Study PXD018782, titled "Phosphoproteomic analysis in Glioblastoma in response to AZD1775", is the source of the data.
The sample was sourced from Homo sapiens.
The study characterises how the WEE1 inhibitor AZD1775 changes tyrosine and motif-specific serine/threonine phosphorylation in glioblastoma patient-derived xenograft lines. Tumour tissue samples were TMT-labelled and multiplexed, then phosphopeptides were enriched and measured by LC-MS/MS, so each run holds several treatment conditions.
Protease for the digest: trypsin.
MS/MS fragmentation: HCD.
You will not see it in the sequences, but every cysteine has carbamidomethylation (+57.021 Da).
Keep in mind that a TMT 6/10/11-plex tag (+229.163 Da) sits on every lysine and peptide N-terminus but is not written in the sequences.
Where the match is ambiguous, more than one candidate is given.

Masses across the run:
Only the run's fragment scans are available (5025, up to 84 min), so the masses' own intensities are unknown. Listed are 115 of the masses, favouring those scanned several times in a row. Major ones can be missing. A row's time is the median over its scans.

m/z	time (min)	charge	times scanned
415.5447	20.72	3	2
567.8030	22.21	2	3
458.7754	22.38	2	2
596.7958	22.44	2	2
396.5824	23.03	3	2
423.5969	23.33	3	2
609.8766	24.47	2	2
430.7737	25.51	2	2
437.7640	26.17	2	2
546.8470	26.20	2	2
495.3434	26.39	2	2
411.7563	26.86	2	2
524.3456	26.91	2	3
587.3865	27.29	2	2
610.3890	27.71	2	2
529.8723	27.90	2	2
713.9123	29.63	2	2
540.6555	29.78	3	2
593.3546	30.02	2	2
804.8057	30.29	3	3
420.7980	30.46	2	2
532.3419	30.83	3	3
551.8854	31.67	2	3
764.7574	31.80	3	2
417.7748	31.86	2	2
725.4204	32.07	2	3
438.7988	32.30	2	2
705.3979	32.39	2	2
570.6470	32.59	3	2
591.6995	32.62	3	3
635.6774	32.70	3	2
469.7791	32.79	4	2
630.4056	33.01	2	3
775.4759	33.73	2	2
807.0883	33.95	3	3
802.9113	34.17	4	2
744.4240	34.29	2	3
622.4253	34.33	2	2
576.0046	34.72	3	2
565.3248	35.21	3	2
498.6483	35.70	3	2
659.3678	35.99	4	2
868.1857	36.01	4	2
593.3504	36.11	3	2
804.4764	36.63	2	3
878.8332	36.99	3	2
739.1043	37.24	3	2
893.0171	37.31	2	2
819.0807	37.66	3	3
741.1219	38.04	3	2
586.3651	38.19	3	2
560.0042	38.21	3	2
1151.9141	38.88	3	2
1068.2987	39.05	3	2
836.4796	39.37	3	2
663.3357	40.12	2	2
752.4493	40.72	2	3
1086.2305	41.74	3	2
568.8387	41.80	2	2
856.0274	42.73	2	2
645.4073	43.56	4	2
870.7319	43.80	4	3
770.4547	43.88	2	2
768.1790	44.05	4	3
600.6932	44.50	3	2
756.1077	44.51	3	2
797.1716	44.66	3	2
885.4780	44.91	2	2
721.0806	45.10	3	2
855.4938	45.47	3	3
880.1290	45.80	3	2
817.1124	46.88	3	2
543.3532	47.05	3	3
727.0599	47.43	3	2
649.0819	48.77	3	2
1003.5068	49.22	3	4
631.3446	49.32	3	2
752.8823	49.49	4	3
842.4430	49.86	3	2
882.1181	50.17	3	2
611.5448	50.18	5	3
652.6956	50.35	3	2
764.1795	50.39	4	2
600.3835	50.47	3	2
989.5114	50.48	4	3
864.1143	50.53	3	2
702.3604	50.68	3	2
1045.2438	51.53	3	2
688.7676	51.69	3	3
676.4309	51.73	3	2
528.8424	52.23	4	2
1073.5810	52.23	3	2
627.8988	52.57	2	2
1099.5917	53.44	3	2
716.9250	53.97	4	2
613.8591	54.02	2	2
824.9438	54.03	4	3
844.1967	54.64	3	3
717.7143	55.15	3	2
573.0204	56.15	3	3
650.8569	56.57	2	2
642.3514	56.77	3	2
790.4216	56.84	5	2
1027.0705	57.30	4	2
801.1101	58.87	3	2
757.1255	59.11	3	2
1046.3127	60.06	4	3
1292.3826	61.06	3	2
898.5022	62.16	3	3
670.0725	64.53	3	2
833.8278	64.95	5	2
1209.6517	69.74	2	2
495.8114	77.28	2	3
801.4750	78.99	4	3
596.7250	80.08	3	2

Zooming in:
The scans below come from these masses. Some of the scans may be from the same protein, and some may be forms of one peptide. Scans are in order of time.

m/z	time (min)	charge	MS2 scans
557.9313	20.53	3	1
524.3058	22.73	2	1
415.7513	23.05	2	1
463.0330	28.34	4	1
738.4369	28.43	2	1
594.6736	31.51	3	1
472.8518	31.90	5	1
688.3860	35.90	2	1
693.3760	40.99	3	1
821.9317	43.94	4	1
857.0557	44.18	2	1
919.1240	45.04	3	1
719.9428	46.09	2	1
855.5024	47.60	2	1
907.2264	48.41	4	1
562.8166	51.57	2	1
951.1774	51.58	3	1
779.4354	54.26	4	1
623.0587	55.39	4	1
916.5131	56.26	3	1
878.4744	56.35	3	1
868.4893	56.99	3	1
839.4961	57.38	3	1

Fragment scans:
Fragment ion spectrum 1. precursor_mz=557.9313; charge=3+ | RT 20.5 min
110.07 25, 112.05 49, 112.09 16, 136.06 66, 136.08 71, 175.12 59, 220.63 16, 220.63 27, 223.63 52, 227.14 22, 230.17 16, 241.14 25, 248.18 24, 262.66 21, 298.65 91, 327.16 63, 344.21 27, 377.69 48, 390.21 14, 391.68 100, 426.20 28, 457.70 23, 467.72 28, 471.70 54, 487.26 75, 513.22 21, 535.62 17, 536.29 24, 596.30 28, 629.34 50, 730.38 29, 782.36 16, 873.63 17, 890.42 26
Ranked matches:
  NHDGECTAAPTNR (99%)
Peak annotations: 110.07: imm H, 112.09: imm R-NH3, 175.12: y1, 230.17: whole tag, 241.14: b2^2, 298.65: b3^2, 327.16: b4^2, 344.21: b1, 390.21: y3, 391.68: b5^2, 471.70: b6^2, 487.26: y4, 513.22: b7-H2O^2, 596.30: b3, 629.34: y6, 730.38: y7, 782.36: b5, 890.42: y8

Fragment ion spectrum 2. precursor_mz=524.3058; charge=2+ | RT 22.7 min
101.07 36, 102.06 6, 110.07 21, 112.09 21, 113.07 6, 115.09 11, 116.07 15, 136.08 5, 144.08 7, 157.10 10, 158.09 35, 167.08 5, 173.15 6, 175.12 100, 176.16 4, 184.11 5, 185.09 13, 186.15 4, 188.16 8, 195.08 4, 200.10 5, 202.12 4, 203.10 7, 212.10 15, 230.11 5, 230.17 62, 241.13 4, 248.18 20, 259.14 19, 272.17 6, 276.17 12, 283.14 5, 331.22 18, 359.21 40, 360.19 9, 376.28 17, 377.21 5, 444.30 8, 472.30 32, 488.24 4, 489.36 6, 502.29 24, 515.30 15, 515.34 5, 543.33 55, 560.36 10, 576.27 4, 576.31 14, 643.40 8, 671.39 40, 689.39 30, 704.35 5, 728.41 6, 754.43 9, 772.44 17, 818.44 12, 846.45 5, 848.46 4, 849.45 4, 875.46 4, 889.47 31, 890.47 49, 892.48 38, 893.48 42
Ranked matches:
  ELAQTTR (99%)
Peak annotations: 101.07: imm Q, 102.06: imm E, 112.09: imm R-NH3, 158.09: y1-NH3, 175.12: y1, 185.09: internal TT-H2O, 200.10: internal AQ, 202.12: internal QT-CO, 203.10: internal TT, 212.10: internal QT-H2O, 230.11: internal QT, 230.17: whole tag, 259.14: y2-NH3, 276.17: y2, 331.22: a1, 359.21: b1, 360.19: y3-NH3, 377.21: y3, 444.30: a2, 472.30: b2, 488.24: y4-NH3, 515.30: prec-H2O^2, 515.34: a3, 543.33: b3, 576.31: y5, 643.40: a4, 671.39: b4, 689.39: y6, 754.43: b5-H2O, 772.44: b5

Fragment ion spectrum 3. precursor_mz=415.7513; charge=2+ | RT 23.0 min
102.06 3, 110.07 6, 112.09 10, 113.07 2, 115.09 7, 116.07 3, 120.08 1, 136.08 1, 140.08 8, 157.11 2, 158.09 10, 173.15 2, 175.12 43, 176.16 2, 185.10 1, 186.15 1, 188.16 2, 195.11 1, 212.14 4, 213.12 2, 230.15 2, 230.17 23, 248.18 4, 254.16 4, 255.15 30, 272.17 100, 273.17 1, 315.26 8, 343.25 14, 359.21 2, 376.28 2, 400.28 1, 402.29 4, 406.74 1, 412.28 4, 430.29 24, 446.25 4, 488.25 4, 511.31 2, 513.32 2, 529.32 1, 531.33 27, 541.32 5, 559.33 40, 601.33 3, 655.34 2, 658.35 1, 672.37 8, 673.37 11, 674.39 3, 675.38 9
Ranked matches: unassigned

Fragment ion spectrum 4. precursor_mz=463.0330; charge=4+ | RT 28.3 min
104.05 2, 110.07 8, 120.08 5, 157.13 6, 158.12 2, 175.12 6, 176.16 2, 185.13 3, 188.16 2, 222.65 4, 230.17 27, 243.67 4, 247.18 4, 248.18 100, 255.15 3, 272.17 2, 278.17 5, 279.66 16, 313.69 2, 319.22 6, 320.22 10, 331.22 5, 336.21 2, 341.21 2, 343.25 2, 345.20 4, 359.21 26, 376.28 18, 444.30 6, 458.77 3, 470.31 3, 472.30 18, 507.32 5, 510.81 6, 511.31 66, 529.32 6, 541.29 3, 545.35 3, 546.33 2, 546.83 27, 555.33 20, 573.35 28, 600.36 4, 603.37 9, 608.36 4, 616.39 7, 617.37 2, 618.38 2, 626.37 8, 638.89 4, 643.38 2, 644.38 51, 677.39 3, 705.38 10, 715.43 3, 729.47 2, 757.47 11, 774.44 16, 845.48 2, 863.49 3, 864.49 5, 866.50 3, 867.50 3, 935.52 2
Ranked matches:
  LETALLPT[+79.9663]VLIK (90%)
Peak annotations: 230.17: whole tag, 343.25: b1, 376.28: y1, 444.30: a2, 472.30: b2, 545.35: a3, 555.33: b3-H2O, 573.35: b3, 616.39: a4, 626.37: b4-H2O, 644.38: b4, 729.47: a5, 757.47: b5

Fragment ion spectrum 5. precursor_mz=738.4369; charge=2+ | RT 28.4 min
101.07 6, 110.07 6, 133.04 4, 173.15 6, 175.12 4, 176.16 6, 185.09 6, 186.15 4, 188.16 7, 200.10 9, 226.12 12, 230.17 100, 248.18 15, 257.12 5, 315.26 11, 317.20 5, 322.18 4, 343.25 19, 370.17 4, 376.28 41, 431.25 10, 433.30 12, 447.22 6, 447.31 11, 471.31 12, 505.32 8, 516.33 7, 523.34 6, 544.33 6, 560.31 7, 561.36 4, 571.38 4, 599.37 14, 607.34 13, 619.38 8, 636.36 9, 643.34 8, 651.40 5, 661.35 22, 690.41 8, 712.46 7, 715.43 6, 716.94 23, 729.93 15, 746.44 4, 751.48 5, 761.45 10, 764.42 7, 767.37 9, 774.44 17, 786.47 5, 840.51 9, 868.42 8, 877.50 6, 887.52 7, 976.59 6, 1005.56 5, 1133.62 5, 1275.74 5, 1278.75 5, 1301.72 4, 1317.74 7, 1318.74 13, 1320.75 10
Ranked matches:
  LQQLQMEK (99%)
Peak annotations: 101.07: imm Q, 230.17: whole tag, 315.26: a1, 343.25: b1, 376.28: y1, 471.31: b2, 505.32: y2, 571.38: a3, 599.37: b3, 636.36: y3, 712.46: b4, 729.93: prec-NH3^2, 764.42: y4, 840.51: b5, 877.50: y5, 1005.56: y6, 1133.62: y7
Probable co-eluting peptide: GCITIIGGGDTATCCAK [z=3] - 447.22: b2, 447.31: y2, 560.31: b3, 607.34: y3, 661.35: b4, 767.37: y4, 774.44: b5, 868.42: y5, 887.52: b6

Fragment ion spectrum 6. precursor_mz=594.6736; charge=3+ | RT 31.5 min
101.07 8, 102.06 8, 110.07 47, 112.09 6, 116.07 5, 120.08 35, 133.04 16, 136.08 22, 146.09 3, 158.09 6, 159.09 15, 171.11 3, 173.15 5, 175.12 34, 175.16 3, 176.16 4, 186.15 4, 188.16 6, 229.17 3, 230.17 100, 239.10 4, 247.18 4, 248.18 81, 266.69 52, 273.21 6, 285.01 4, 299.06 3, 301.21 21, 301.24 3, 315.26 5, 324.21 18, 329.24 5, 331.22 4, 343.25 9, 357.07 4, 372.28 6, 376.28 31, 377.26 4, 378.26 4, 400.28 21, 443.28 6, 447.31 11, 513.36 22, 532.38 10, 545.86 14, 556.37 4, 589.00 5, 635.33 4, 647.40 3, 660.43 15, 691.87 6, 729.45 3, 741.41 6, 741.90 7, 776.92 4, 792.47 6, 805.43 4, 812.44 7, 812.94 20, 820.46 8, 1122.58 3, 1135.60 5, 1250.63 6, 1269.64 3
Ranked matches:
  AVLFCLSDDKR (99%)
Peak annotations: 112.09: imm R-NH3, 120.08: imm F, 133.04: imm C(cam), 158.09: y1-NH3, 175.12: y1, 230.17: whole tag, 266.69: y2^2, 273.21: a1, 301.21: b1, 324.21: y3^2, 372.28: a2, 400.28: b2, 513.36: b3, 532.38: y2, 635.33: y8^2, 647.40: y3, 660.43: b4, 691.87: y9^2, 741.41: y10^2, 741.90: y10^2 iso1, 792.47: a5, 820.46: b5, 1122.58: y7, 1135.60: b8, 1250.63: b9, 1269.64: y8

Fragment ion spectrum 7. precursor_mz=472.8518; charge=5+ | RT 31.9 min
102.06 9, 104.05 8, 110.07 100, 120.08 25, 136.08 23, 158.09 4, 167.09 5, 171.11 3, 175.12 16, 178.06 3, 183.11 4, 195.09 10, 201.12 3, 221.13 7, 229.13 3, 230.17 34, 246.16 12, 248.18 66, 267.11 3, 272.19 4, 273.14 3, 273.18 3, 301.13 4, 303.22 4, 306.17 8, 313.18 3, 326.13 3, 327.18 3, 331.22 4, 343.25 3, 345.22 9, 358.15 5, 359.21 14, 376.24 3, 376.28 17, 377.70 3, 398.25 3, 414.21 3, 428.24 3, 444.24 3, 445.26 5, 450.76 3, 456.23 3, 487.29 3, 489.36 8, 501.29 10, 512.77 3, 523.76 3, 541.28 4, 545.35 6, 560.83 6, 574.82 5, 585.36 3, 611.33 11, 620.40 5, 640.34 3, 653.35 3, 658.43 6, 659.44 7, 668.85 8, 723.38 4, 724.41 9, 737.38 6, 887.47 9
Ranked matches: no reliable match

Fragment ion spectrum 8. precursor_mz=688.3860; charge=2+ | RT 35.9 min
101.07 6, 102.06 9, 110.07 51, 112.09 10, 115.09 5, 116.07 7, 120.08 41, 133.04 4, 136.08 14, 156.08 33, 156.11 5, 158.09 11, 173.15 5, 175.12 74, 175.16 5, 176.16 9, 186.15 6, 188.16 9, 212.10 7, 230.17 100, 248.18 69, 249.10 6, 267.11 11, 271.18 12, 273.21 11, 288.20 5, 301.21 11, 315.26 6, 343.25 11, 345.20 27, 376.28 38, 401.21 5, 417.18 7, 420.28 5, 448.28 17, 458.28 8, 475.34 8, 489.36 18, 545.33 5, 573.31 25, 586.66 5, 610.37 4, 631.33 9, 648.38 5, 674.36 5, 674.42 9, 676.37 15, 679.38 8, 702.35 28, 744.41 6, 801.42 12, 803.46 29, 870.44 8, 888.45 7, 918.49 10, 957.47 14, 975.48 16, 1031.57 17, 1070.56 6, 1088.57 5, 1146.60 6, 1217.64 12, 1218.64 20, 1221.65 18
Ranked matches:
  DIDEVSSLLR (99%)
Peak annotations: 102.06: imm E, 112.09: imm R-NH3, 158.09: y1-NH3, 175.12: y1, 230.17: whole tag, 271.18: y2-NH3, 288.20: y2, 345.20: b1, 458.28: b2, 573.31: b3, 674.36: a4, 674.42: y6, 679.38: prec-H2O^2, 702.35: b4, 801.42: b5, 803.46: y7, 870.44: b6-H2O, 888.45: b6, 918.49: y8, 957.47: b7-H2O, 975.48: b7, 1031.57: y9, 1070.56: b8-H2O, 1088.57: b8

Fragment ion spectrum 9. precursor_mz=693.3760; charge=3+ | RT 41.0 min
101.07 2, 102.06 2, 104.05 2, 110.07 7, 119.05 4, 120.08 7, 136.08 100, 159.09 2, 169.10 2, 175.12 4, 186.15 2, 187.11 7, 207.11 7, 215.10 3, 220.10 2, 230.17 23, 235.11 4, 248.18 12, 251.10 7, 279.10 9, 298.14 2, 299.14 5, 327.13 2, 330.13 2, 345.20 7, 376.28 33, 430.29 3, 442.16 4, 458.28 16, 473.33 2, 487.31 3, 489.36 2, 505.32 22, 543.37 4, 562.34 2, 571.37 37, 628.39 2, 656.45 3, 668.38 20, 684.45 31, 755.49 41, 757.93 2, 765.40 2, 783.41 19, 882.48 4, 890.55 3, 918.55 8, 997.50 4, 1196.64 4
Ranked matches:
  DLLIAYYDVDYEK (99%)
Peak annotations: 102.06: imm E, 136.08: imm Y, 187.11: internal DV-CO, 207.11: internal AY-CO, 215.10: internal DV, 230.17: whole tag, 235.11: internal AY, 251.10: internal YD-CO, 279.10: internal YD, 299.14: internal YY-CO, 327.13: internal YY, 330.13: internal DVD, 345.20: b1, 376.28: y1, 430.29: a2, 442.16: internal YYD, 458.28: b2, 487.31: y2-H2O, 505.32: y2, 543.37: a3, 571.37: b3, 656.45: a4, 668.38: y3, 684.45: b4, 755.49: b5, 765.40: y4-H2O, 783.41: y4, 882.48: y5, 890.55: a6, 918.55: b6, 997.50: y6, 1196.64: b8

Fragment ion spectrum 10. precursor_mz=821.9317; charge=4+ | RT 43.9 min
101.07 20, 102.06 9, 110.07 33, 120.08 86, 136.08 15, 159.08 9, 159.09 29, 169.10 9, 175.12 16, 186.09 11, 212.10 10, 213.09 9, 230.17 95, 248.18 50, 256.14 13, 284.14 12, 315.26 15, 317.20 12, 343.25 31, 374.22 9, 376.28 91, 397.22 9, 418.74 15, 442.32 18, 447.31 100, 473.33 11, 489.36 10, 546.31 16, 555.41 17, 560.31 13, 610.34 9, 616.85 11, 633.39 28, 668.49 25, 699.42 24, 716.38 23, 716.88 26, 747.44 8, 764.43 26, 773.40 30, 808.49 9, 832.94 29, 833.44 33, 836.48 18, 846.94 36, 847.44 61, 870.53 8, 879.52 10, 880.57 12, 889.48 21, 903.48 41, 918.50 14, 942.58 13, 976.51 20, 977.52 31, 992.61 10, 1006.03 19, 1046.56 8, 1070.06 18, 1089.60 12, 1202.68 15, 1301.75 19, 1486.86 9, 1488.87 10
Ranked matches:
  SGPFGQLFRPDNFIFGQTGAGNNWAK (99%)
Peak annotations: 101.07: imm Q, 120.08: imm F, 159.09: imm W, 186.09: internal GAG, 230.17: whole tag, 317.20: b1, 374.22: b2, 376.28: y1, 447.31: y2, 610.34: b9^2, 633.39: y3, 716.38: b11^2, 716.88: b11^2 iso1, 747.44: y4, 773.40: b12^2, 846.94: b13^2, 847.44: b13^2 iso1, 903.48: b14^2, 918.50: y6, 1046.56: y8

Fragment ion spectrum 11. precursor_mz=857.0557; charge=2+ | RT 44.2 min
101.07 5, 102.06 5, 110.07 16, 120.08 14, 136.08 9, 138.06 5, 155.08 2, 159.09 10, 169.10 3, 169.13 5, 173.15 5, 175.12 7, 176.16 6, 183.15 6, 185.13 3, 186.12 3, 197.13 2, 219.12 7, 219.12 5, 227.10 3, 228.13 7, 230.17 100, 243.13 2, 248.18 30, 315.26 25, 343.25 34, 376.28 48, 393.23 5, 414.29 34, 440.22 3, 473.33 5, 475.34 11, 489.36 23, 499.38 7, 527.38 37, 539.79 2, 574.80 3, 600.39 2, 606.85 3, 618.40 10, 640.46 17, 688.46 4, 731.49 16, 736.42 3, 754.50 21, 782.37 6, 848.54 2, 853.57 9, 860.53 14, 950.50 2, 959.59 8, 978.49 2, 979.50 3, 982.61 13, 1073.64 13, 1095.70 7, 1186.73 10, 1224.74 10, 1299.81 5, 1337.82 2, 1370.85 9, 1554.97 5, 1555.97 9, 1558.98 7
Ranked matches:
  IALLNVELELK (99%)
Peak annotations: 102.06: imm E, 185.13: internal AL, 228.13: internal LN, 230.17: whole tag, 243.13: internal EL, 315.26: a1, 343.25: b1, 376.28: y1, 414.29: b2, 489.36: y2, 499.38: a3, 527.38: b3, 600.39: y3-H2O, 618.40: y3, 640.46: b4, 731.49: y4, 754.50: b5, 848.54: prec-NH3^2, 853.57: b6, 860.53: y5, 959.59: y6, 982.61: b7, 1073.64: y7, 1095.70: b8, 1186.73: y8, 1224.74: b9, 1299.81: y9, 1337.82: b10, 1370.85: y10

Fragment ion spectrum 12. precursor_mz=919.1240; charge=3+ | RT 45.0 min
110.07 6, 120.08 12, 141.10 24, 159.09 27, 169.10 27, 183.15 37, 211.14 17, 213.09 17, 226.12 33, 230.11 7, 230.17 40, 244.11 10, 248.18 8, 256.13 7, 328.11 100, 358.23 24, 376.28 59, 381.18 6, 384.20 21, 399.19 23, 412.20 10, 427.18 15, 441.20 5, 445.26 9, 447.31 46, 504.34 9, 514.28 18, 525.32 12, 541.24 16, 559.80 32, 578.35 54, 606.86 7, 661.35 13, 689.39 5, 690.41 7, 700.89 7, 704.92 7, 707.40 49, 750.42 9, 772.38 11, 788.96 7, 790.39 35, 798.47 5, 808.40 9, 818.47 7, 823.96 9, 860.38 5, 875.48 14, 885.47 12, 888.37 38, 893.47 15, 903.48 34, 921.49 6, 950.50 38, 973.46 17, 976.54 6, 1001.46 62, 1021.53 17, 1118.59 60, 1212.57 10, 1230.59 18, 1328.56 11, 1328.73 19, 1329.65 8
Ranked matches:
  QSS[+79.9663]FEIPDDVPLPAGWEMAK (95%)
Peak annotations: 120.08: imm F, 141.10: internal PA-CO, 159.09: imm W, 169.10: internal PA, 183.15: internal IP-CO, 211.14: internal IP, 213.09: internal PD, 226.12: internal PAG, 230.17: whole tag, 244.11: internal GW, 328.11: internal PDD, 358.23: b1, 376.28: y1, 412.20: internal PAGW, 427.18: internal PDDV, 441.20: internal IPDD, 445.26: b2, 447.31: y2, 514.28: b3-H3PO4, 541.24: internal PAGWE, 559.80: y8^2, 578.35: y3, 661.35: b4-H3PO4, 689.39: y4-H2O, 707.40: y4, 790.39: b5-H3PO4, 860.38: a5, 888.37: b5, 893.47: y5, 903.48: b6-H3PO4, 950.50: y6, 973.46: a6, 1001.46: b6, 1021.53: y7, 1118.59: y8, 1230.59: b9-H3PO4, 1328.56: b9, 1328.73: y10, 1329.65: b10-H3PO4

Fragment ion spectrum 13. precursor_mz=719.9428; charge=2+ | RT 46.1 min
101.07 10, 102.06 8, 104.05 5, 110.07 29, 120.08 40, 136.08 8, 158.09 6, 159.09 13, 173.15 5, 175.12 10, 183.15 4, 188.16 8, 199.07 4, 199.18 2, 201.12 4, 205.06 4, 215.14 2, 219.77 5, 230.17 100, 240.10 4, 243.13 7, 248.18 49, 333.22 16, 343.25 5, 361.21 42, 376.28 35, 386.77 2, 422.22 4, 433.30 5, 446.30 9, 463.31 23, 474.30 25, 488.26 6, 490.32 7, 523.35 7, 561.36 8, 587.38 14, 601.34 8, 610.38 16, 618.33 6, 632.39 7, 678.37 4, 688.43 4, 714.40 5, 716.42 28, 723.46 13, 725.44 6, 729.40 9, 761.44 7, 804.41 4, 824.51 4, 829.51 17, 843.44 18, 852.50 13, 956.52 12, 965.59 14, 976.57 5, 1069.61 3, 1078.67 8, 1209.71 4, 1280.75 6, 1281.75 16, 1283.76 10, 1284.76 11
Ranked matches:
  MILELFSK (99%)
Peak annotations: 102.06: imm E, 104.05: imm M, 120.08: imm F, 215.14: internal LE-CO, 230.17: whole tag, 243.13: internal LE, 333.22: a1, 361.21: b1, 376.28: y1, 446.30: a2, 463.31: y2, 474.30: b2, 587.38: b3, 610.38: y3, 688.43: a4, 716.42: b4, 723.46: y4, 829.51: b5, 852.50: y5, 965.59: y6, 976.57: b6, 1078.67: y7

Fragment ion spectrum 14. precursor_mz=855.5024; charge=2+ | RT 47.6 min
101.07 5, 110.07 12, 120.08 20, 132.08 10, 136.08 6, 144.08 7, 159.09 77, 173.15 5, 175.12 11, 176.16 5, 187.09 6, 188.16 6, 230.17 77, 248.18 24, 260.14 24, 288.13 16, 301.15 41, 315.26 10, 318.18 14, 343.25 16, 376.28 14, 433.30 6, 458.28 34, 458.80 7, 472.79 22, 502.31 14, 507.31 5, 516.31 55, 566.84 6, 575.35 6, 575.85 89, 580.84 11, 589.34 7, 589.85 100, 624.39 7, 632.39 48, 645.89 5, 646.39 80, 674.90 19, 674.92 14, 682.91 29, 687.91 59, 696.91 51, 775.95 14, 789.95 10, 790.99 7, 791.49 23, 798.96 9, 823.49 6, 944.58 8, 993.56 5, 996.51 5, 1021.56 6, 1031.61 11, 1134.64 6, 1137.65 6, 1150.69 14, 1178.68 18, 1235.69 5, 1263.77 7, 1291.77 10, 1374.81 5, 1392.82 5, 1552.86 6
Ranked matches:
  LDKESFLTWL (99%)
Peak annotations: 120.08: imm F, 159.09: imm W, 230.17: whole tag, 260.14: internal TW-CO, 288.13: internal TW, 315.26: a1, 318.18: y2, 343.25: b1, 458.28: b2, 507.31: b5-H2O^2, 516.31: b5^2, 580.84: b6-H2O^2, 589.85: b6^2, 646.39: b7^2, 687.91: b8-H2O^2, 696.91: b8^2, 789.95: b9^2, 944.58: b4, 1031.61: b5, 1150.69: a6, 1178.68: b6, 1235.69: y8-NH3, 1263.77: a7, 1291.77: b7, 1374.81: b8-H2O, 1392.82: b8

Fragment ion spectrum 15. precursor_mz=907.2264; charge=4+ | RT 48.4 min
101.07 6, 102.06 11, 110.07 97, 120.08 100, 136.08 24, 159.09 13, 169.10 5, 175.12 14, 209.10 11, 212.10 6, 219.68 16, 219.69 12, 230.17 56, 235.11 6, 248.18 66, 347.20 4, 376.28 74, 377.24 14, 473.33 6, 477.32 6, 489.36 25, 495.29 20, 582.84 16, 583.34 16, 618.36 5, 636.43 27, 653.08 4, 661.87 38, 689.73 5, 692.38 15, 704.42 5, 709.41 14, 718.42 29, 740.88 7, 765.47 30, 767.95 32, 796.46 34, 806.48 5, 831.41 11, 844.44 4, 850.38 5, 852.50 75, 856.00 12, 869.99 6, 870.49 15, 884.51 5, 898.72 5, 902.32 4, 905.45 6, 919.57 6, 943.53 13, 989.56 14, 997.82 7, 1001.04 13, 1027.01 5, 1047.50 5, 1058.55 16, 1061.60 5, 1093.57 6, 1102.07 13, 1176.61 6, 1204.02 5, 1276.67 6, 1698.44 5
Ranked matches:
  FISDKDASIVGFFDDSFSEAHSEFLK (99%)
Peak annotations: 102.06: imm E, 110.07: imm H, 120.08: imm F, 209.10: internal AH, 230.17: whole tag, 235.11: internal SF, 376.28: y1, 377.24: b1, 489.36: y2, 495.29: y6^2, 582.84: b6^2, 583.34: b6^2 iso1, 618.36: b7^2, 636.43: y3, 661.87: b8^2, 692.38: b4, 709.41: b9-H2O^2, 718.42: b9^2, 765.47: y4, 767.95: b10^2, 796.46: b11^2, 852.50: y5, 869.99: b12^2, 943.53: b13^2, 989.56: y6, 1001.04: b14^2, 1058.55: b15^2, 1102.07: b16^2, 1276.67: y9

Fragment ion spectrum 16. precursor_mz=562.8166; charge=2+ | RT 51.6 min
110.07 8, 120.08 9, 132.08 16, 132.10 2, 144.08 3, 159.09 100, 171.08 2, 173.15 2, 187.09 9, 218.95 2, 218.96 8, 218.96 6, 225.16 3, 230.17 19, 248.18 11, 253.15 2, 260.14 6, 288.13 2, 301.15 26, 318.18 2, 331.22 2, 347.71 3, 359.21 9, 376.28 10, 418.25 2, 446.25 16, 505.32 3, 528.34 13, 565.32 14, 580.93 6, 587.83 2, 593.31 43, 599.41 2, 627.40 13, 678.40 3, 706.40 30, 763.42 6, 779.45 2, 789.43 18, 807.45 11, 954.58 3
Compared with scan 14, this peptide measures about 585.37 Da lighter. The peaks in common include scan 14's y2. Shifted by that mass: scan 14's b4 to 359.21 (b1 here), b5 to 446.25 (b2 here), b6 to 593.31 (b3 here), b7 to 706.40 (b4 here), b8 to 807.45 (b5 here).
Ranked matches:
  ESFLTWL (99%)
Peak annotations: 120.08: imm F, 132.10: y1, 159.09: imm W, 230.17: whole tag, 260.14: internal TW-CO, 288.13: internal TW, 318.18: y2, 331.22: a1, 359.21: b1, 418.25: a2, 446.25: b2, 565.32: a3, 593.31: b3, 678.40: a4, 706.40: b4, 779.45: a5, 789.43: b5-H2O, 807.45: b5

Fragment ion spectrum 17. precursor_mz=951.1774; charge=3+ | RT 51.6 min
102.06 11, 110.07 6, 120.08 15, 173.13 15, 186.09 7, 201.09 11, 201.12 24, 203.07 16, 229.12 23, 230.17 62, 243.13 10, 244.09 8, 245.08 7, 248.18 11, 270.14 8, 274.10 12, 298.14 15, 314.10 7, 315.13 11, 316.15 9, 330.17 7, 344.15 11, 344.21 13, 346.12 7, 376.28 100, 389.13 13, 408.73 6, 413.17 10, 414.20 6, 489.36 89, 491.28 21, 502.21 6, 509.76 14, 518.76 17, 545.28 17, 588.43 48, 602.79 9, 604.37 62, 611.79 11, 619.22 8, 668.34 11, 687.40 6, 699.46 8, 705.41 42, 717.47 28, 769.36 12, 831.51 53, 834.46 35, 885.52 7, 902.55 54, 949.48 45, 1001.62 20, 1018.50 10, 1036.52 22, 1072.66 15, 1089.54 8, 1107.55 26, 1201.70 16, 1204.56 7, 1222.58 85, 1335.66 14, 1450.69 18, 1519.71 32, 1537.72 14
Ranked matches:
  NFLTQ[+0.9840]DSADLDSIEAVANEVLK (99%)
Peak annotations: 102.06: imm E, 120.08: imm F, 173.13: internal SI-CO, 186.09: internal AN, 201.09: internal EA, 201.12: internal SI, 203.07: internal DS, 229.12: internal DL, 230.17: whole tag, 243.13: internal IE, 244.09: internal NE, 245.08: internal Q[+0.9840]D, 274.10: internal DSA, 298.14: internal LDS-H2O, 315.13: internal ANE, 316.15: internal LDS, 330.17: internal SIE, 344.15: internal DLD, 344.21: b1, 346.12: internal TQ[+0.9840]D, 376.28: y1, 389.13: internal DSAD, 414.20: internal VANE, 489.36: y2, 491.28: b2, 588.43: y3, 604.37: b3, 687.40: b4-H2O, 699.46: y4-H2O, 705.41: b4, 717.47: y4, 831.51: y5, 834.46: b5, 885.52: y6-NH3, 902.55: y6, 949.48: b6, 1001.62: y7, 1018.50: b7-H2O, 1036.52: b7, 1072.66: y8, 1089.54: b8-H2O, 1107.55: b8, 1201.70: y9, 1204.56: b9-H2O, 1222.58: b9, 1335.66: b10, 1450.69: b11, 1519.71: b12-H2O, 1537.72: b12

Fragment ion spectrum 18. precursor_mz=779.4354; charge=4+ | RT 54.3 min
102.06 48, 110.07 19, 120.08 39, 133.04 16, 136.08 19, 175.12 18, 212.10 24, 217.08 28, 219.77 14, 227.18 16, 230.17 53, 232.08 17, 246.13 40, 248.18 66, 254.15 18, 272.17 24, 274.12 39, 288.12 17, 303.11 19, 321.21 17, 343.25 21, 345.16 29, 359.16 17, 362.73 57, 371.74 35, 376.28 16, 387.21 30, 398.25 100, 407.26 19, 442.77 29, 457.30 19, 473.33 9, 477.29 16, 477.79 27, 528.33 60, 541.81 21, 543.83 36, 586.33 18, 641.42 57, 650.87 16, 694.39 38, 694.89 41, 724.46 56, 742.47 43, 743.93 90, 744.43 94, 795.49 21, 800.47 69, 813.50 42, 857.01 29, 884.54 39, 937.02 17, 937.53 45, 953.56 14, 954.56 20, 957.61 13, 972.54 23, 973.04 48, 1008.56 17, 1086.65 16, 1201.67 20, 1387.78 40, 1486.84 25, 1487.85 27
Ranked matches:
  INALTAASEAACLIVSVDETIKNPR (99%)
Peak annotations: 102.06: imm E, 133.04: imm C(cam), 175.12: y1, 212.10: internal NP, 217.08: internal SE, 227.18: internal LI, 230.17: whole tag, 232.08: internal AC, 246.13: internal CL-CO, 272.17: y2, 274.12: internal CL, 288.12: internal ASE, 303.11: internal AAC, 343.25: b1, 345.16: internal ACL, 359.16: internal AASE, 387.21: internal CLI, 457.30: b2, 528.33: b3, 543.83: y7^2, 641.42: b4, 650.87: y9^2, 694.39: y10^2, 694.89: y10^2 iso1, 724.46: b5-H2O, 742.47: b5, 743.93: y11^2, 744.43: y11^2 iso1, 795.49: b6-H2O, 800.47: y12^2, 813.50: b6, 857.01: y13^2, 884.54: b7, 937.02: y14^2, 953.56: b8-H2O, 957.61: y6, 972.54: y15^2, 973.04: y15^2 iso1, 1086.65: y7, 1201.67: y8, 1387.78: y10, 1486.84: y11, 1487.85: y11 iso1

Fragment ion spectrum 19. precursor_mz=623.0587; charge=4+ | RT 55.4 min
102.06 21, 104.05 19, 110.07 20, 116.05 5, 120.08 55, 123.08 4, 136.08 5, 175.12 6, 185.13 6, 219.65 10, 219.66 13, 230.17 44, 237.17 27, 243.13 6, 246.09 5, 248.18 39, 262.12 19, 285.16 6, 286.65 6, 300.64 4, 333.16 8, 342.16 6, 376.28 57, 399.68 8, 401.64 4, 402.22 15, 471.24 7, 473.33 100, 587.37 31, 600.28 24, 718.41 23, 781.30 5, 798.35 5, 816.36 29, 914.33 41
Ranked matches:
  GDS[+79.9663]ETDLEALFNAVMNPK (90%)
Peak annotations: 102.06: imm E, 104.05: imm M, 120.08: imm F, 185.13: internal AL, 230.17: whole tag, 237.17: y2^2, 243.13: internal LE, 246.09: internal MN, 262.12: internal FN, 285.16: internal NAV, 333.16: internal FNA, 376.28: y1, 402.22: b2, 471.24: b3-H3PO4, 473.33: y2, 587.37: y3, 600.28: b4-H3PO4, 718.41: y4, 781.30: b5-H2O, 816.36: b6-H3PO4, 914.33: b6

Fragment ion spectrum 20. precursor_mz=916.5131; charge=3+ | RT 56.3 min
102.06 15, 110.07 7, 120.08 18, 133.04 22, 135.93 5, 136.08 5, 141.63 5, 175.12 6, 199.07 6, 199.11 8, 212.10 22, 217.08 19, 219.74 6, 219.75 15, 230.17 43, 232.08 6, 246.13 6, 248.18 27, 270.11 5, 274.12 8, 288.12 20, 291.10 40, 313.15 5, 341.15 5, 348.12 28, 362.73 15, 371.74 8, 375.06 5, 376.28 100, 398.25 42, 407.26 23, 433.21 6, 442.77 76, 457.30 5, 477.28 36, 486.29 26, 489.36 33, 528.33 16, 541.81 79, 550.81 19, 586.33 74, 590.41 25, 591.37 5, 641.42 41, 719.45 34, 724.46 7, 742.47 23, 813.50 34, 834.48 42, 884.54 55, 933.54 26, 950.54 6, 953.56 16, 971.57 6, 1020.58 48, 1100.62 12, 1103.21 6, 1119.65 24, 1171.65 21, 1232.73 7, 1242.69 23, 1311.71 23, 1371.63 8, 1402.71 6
Compared with scan 18, the neutral mass is about 367.20 Da lighter. The peaks in common include scan 18's b2, b3, b4, b5, b6 and b7. Moved by the same mass: that scan's y6 to 590.41 (y3 here), y7 to 719.45 (y4 here), y8 to 834.48 (y5 here), y10 to 1020.58 (y7 here), y11 to 1119.65 (y8 here).
Ranked matches:
  INALTAASEAACLIVSVDETIK (99%)
Peak annotations: 102.06: imm E, 133.04: imm C(cam), 199.07: internal SE-H2O, 217.08: internal SE, 230.17: whole tag, 232.08: internal AC, 246.13: internal CL-CO, 270.11: internal ASE-H2O, 274.12: internal CL, 288.12: internal ASE, 376.28: y1, 457.30: b2, 489.36: y2, 528.33: b3, 590.41: y3, 641.42: b4, 719.45: y4, 724.46: b5-H2O, 742.47: b5, 813.50: b6, 834.48: y5, 884.54: b7, 933.54: y6, 953.56: b8-H2O, 971.57: b8, 1020.58: y7, 1100.62: b9, 1119.65: y8, 1171.65: b10, 1232.73: y9, 1242.69: b11

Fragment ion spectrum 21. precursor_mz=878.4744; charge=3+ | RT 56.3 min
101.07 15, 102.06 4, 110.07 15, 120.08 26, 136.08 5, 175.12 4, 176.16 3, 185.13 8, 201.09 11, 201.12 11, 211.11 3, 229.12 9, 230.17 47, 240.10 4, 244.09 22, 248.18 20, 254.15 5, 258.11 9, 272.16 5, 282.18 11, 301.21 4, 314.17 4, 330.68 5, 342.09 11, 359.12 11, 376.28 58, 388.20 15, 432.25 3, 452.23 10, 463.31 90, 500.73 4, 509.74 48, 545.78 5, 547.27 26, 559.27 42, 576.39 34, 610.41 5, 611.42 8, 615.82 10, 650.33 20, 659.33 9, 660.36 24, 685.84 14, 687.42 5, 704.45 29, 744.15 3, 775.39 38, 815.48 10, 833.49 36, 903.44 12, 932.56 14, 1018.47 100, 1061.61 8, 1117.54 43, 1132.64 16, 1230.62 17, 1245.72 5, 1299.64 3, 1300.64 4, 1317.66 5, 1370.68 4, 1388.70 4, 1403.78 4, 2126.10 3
Ranked matches:
  AMDLDQDVLSALAEVEQLSK (99%)
Peak annotations: 101.07: imm Q, 102.06: imm E, 185.13: internal AL, 201.09: internal AE, 201.12: internal LS, 229.12: internal DL, 230.17: whole tag, 240.10: internal EQ-H2O, 244.09: internal DQ, 254.15: internal LSA-H2O, 258.11: internal EQ, 272.16: internal LSA, 301.21: b1, 314.17: internal LAE, 359.12: internal DQD, 376.28: y1, 432.25: b2, 463.31: y2, 547.27: b3, 576.39: y3, 660.36: b4, 687.42: y4-NH3, 704.45: y4, 775.39: b5, 815.48: y5-H2O, 833.49: y5, 903.44: b6, 932.56: y6, 1018.47: b7, 1061.61: y7, 1117.54: b8, 1132.64: y8, 1230.62: b9, 1245.72: y9, 1299.64: b10-H2O, 1300.64: b10-H2O iso1, 1317.66: b10, 1370.68: b11-H2O, 1388.70: b11, 1403.78: y11

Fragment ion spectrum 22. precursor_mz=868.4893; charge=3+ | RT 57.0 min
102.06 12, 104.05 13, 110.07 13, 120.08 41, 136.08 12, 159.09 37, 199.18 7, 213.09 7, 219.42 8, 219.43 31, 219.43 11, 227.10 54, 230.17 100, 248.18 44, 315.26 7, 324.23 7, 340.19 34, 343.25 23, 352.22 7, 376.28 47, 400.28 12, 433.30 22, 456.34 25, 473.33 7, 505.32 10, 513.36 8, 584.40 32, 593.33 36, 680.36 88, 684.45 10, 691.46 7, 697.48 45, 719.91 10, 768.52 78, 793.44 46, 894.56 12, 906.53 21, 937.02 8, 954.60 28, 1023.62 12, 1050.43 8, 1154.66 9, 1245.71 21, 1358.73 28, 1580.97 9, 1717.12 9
Ranked matches:
  GILAIAWSMADPELLLSCGK (99%)
Peak annotations: 102.06: imm E, 104.05: imm M, 159.09: imm W, 213.09: internal DP, 227.10: internal PE, 230.17: whole tag, 340.19: internal PEL, 376.28: y1, 400.28: b2, 433.30: y2, 513.36: b3, 584.40: b4, 593.33: y3, 680.36: y4, 697.48: b5, 768.52: b6, 793.44: y5, 906.53: y6, 954.60: b7, 1023.62: b8-H2O, 1154.66: b9-H2O, 1245.71: y9, 1358.73: b11

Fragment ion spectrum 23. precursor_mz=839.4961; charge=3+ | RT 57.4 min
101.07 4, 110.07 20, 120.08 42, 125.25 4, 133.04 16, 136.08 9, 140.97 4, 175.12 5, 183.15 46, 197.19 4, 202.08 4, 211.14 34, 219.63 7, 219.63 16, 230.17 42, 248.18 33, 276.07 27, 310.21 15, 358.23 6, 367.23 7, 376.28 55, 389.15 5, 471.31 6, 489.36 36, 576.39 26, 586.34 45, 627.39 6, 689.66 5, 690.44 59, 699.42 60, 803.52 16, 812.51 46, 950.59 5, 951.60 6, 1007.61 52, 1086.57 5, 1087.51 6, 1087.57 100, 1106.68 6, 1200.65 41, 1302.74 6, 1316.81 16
Ranked matches:
  QLDLLCDIPLVGFINSLK (99%)
Peak annotations: 101.07: imm Q, 120.08: imm F, 133.04: imm C(cam), 183.15: internal IP-CO, 202.08: internal NS, 211.14: internal IP, 230.17: whole tag, 276.07: internal CD, 310.21: internal PLV, 358.23: b1, 367.23: internal PLVG, 376.28: y1, 389.15: internal LCD, 471.31: b2, 489.36: y2, 576.39: y3, 586.34: b3, 627.39: internal PLVGFI, 690.44: y4, 699.42: b4, 803.52: y5, 812.51: b5, 950.59: y6, 951.60: y6 iso1, 1007.61: y7, 1087.57: b7, 1106.68: y8, 1200.65: b8, 1316.81: y10

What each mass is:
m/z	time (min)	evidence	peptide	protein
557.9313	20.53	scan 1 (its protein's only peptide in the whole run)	NHDGECTAAPTNR	NUP160 (rests on one peptide)
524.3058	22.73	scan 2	ELAQTTR	CCT8
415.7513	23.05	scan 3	unknown	-
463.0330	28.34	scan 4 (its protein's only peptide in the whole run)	LETALLPT[+79.9663]VLIK	ADAMTS20 (rests on one peptide)
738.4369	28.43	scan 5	LQQLQMEK	YAP1
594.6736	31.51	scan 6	AVLFCLSDDKR	CFL2
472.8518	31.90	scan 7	unknown	-
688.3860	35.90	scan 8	DIDEVSSLLR	CCT8
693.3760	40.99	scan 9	DLLIAYYDVDYEK	PDIA3
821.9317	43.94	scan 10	SGPFGQLFRPDNFIFGQTGAGNNWAK	TUBB6
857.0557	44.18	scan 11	IALLNVELELK	CCT7
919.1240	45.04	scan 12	QSS[+79.9663]FEIPDDVPLPAGWEMAK	YAP1
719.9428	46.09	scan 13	MILELFSK	GSTO1
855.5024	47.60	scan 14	LDKESFLTWL	YAP1
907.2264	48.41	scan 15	FISDKDASIVGFFDDSFSEAHSEFLK	PDIA3
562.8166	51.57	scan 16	ESFLTWL	YAP1
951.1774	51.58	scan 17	NFLTQ[+0.9840]DSADLDSIEAVANEVLK	LAMB1
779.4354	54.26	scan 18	INALTAASEAACLIVSVDETIKNPR	CCT7
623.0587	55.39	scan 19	GDS[+79.9663]ETDLEALFNAVMNPK	YAP1
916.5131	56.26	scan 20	INALTAASEAACLIVSVDETIK	CCT7
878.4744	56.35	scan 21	AMDLDQDVLSALAEVEQLSK	LAMB1
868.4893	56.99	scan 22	GILAIAWSMADPELLLSCGK	SEC31A
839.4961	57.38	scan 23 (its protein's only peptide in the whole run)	QLDLLCDIPLVGFINSLK	RRP9 (rests on one peptide)

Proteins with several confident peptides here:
- Scans 2 and 8: 2 peptides of T-complex protein 1 subunit theta (CCT8, P50990). These scans cover residues 38-44 and 156-165 of its 548 residues.
- Scans 5, 12, 14, 16 and 19: 5 peptides of Transcriptional coactivator YAP1 (YAP1, P46937). These scans cover residues 59-76, 162-181, 308-315 and 495-504 of its 504 residues.
- Scans 9 and 15: 2 peptides of Protein disulfide-isomerase A3 (PDIA3, P30101). These scans cover residues 148-173 and 259-271 of its 505 residues.
- Scans 11, 18 and 20: 3 peptides of T-complex protein 1 subunit eta (CCT7, Q99832). These scans cover residues 237-247 and 500-524 of its 543 residues.
- Scans 17 and 21: 2 peptides of Laminin subunit beta-1 (LAMB1, P07942). These scans cover residues 1444-1463 and 1509-1530 of its 1786 residues.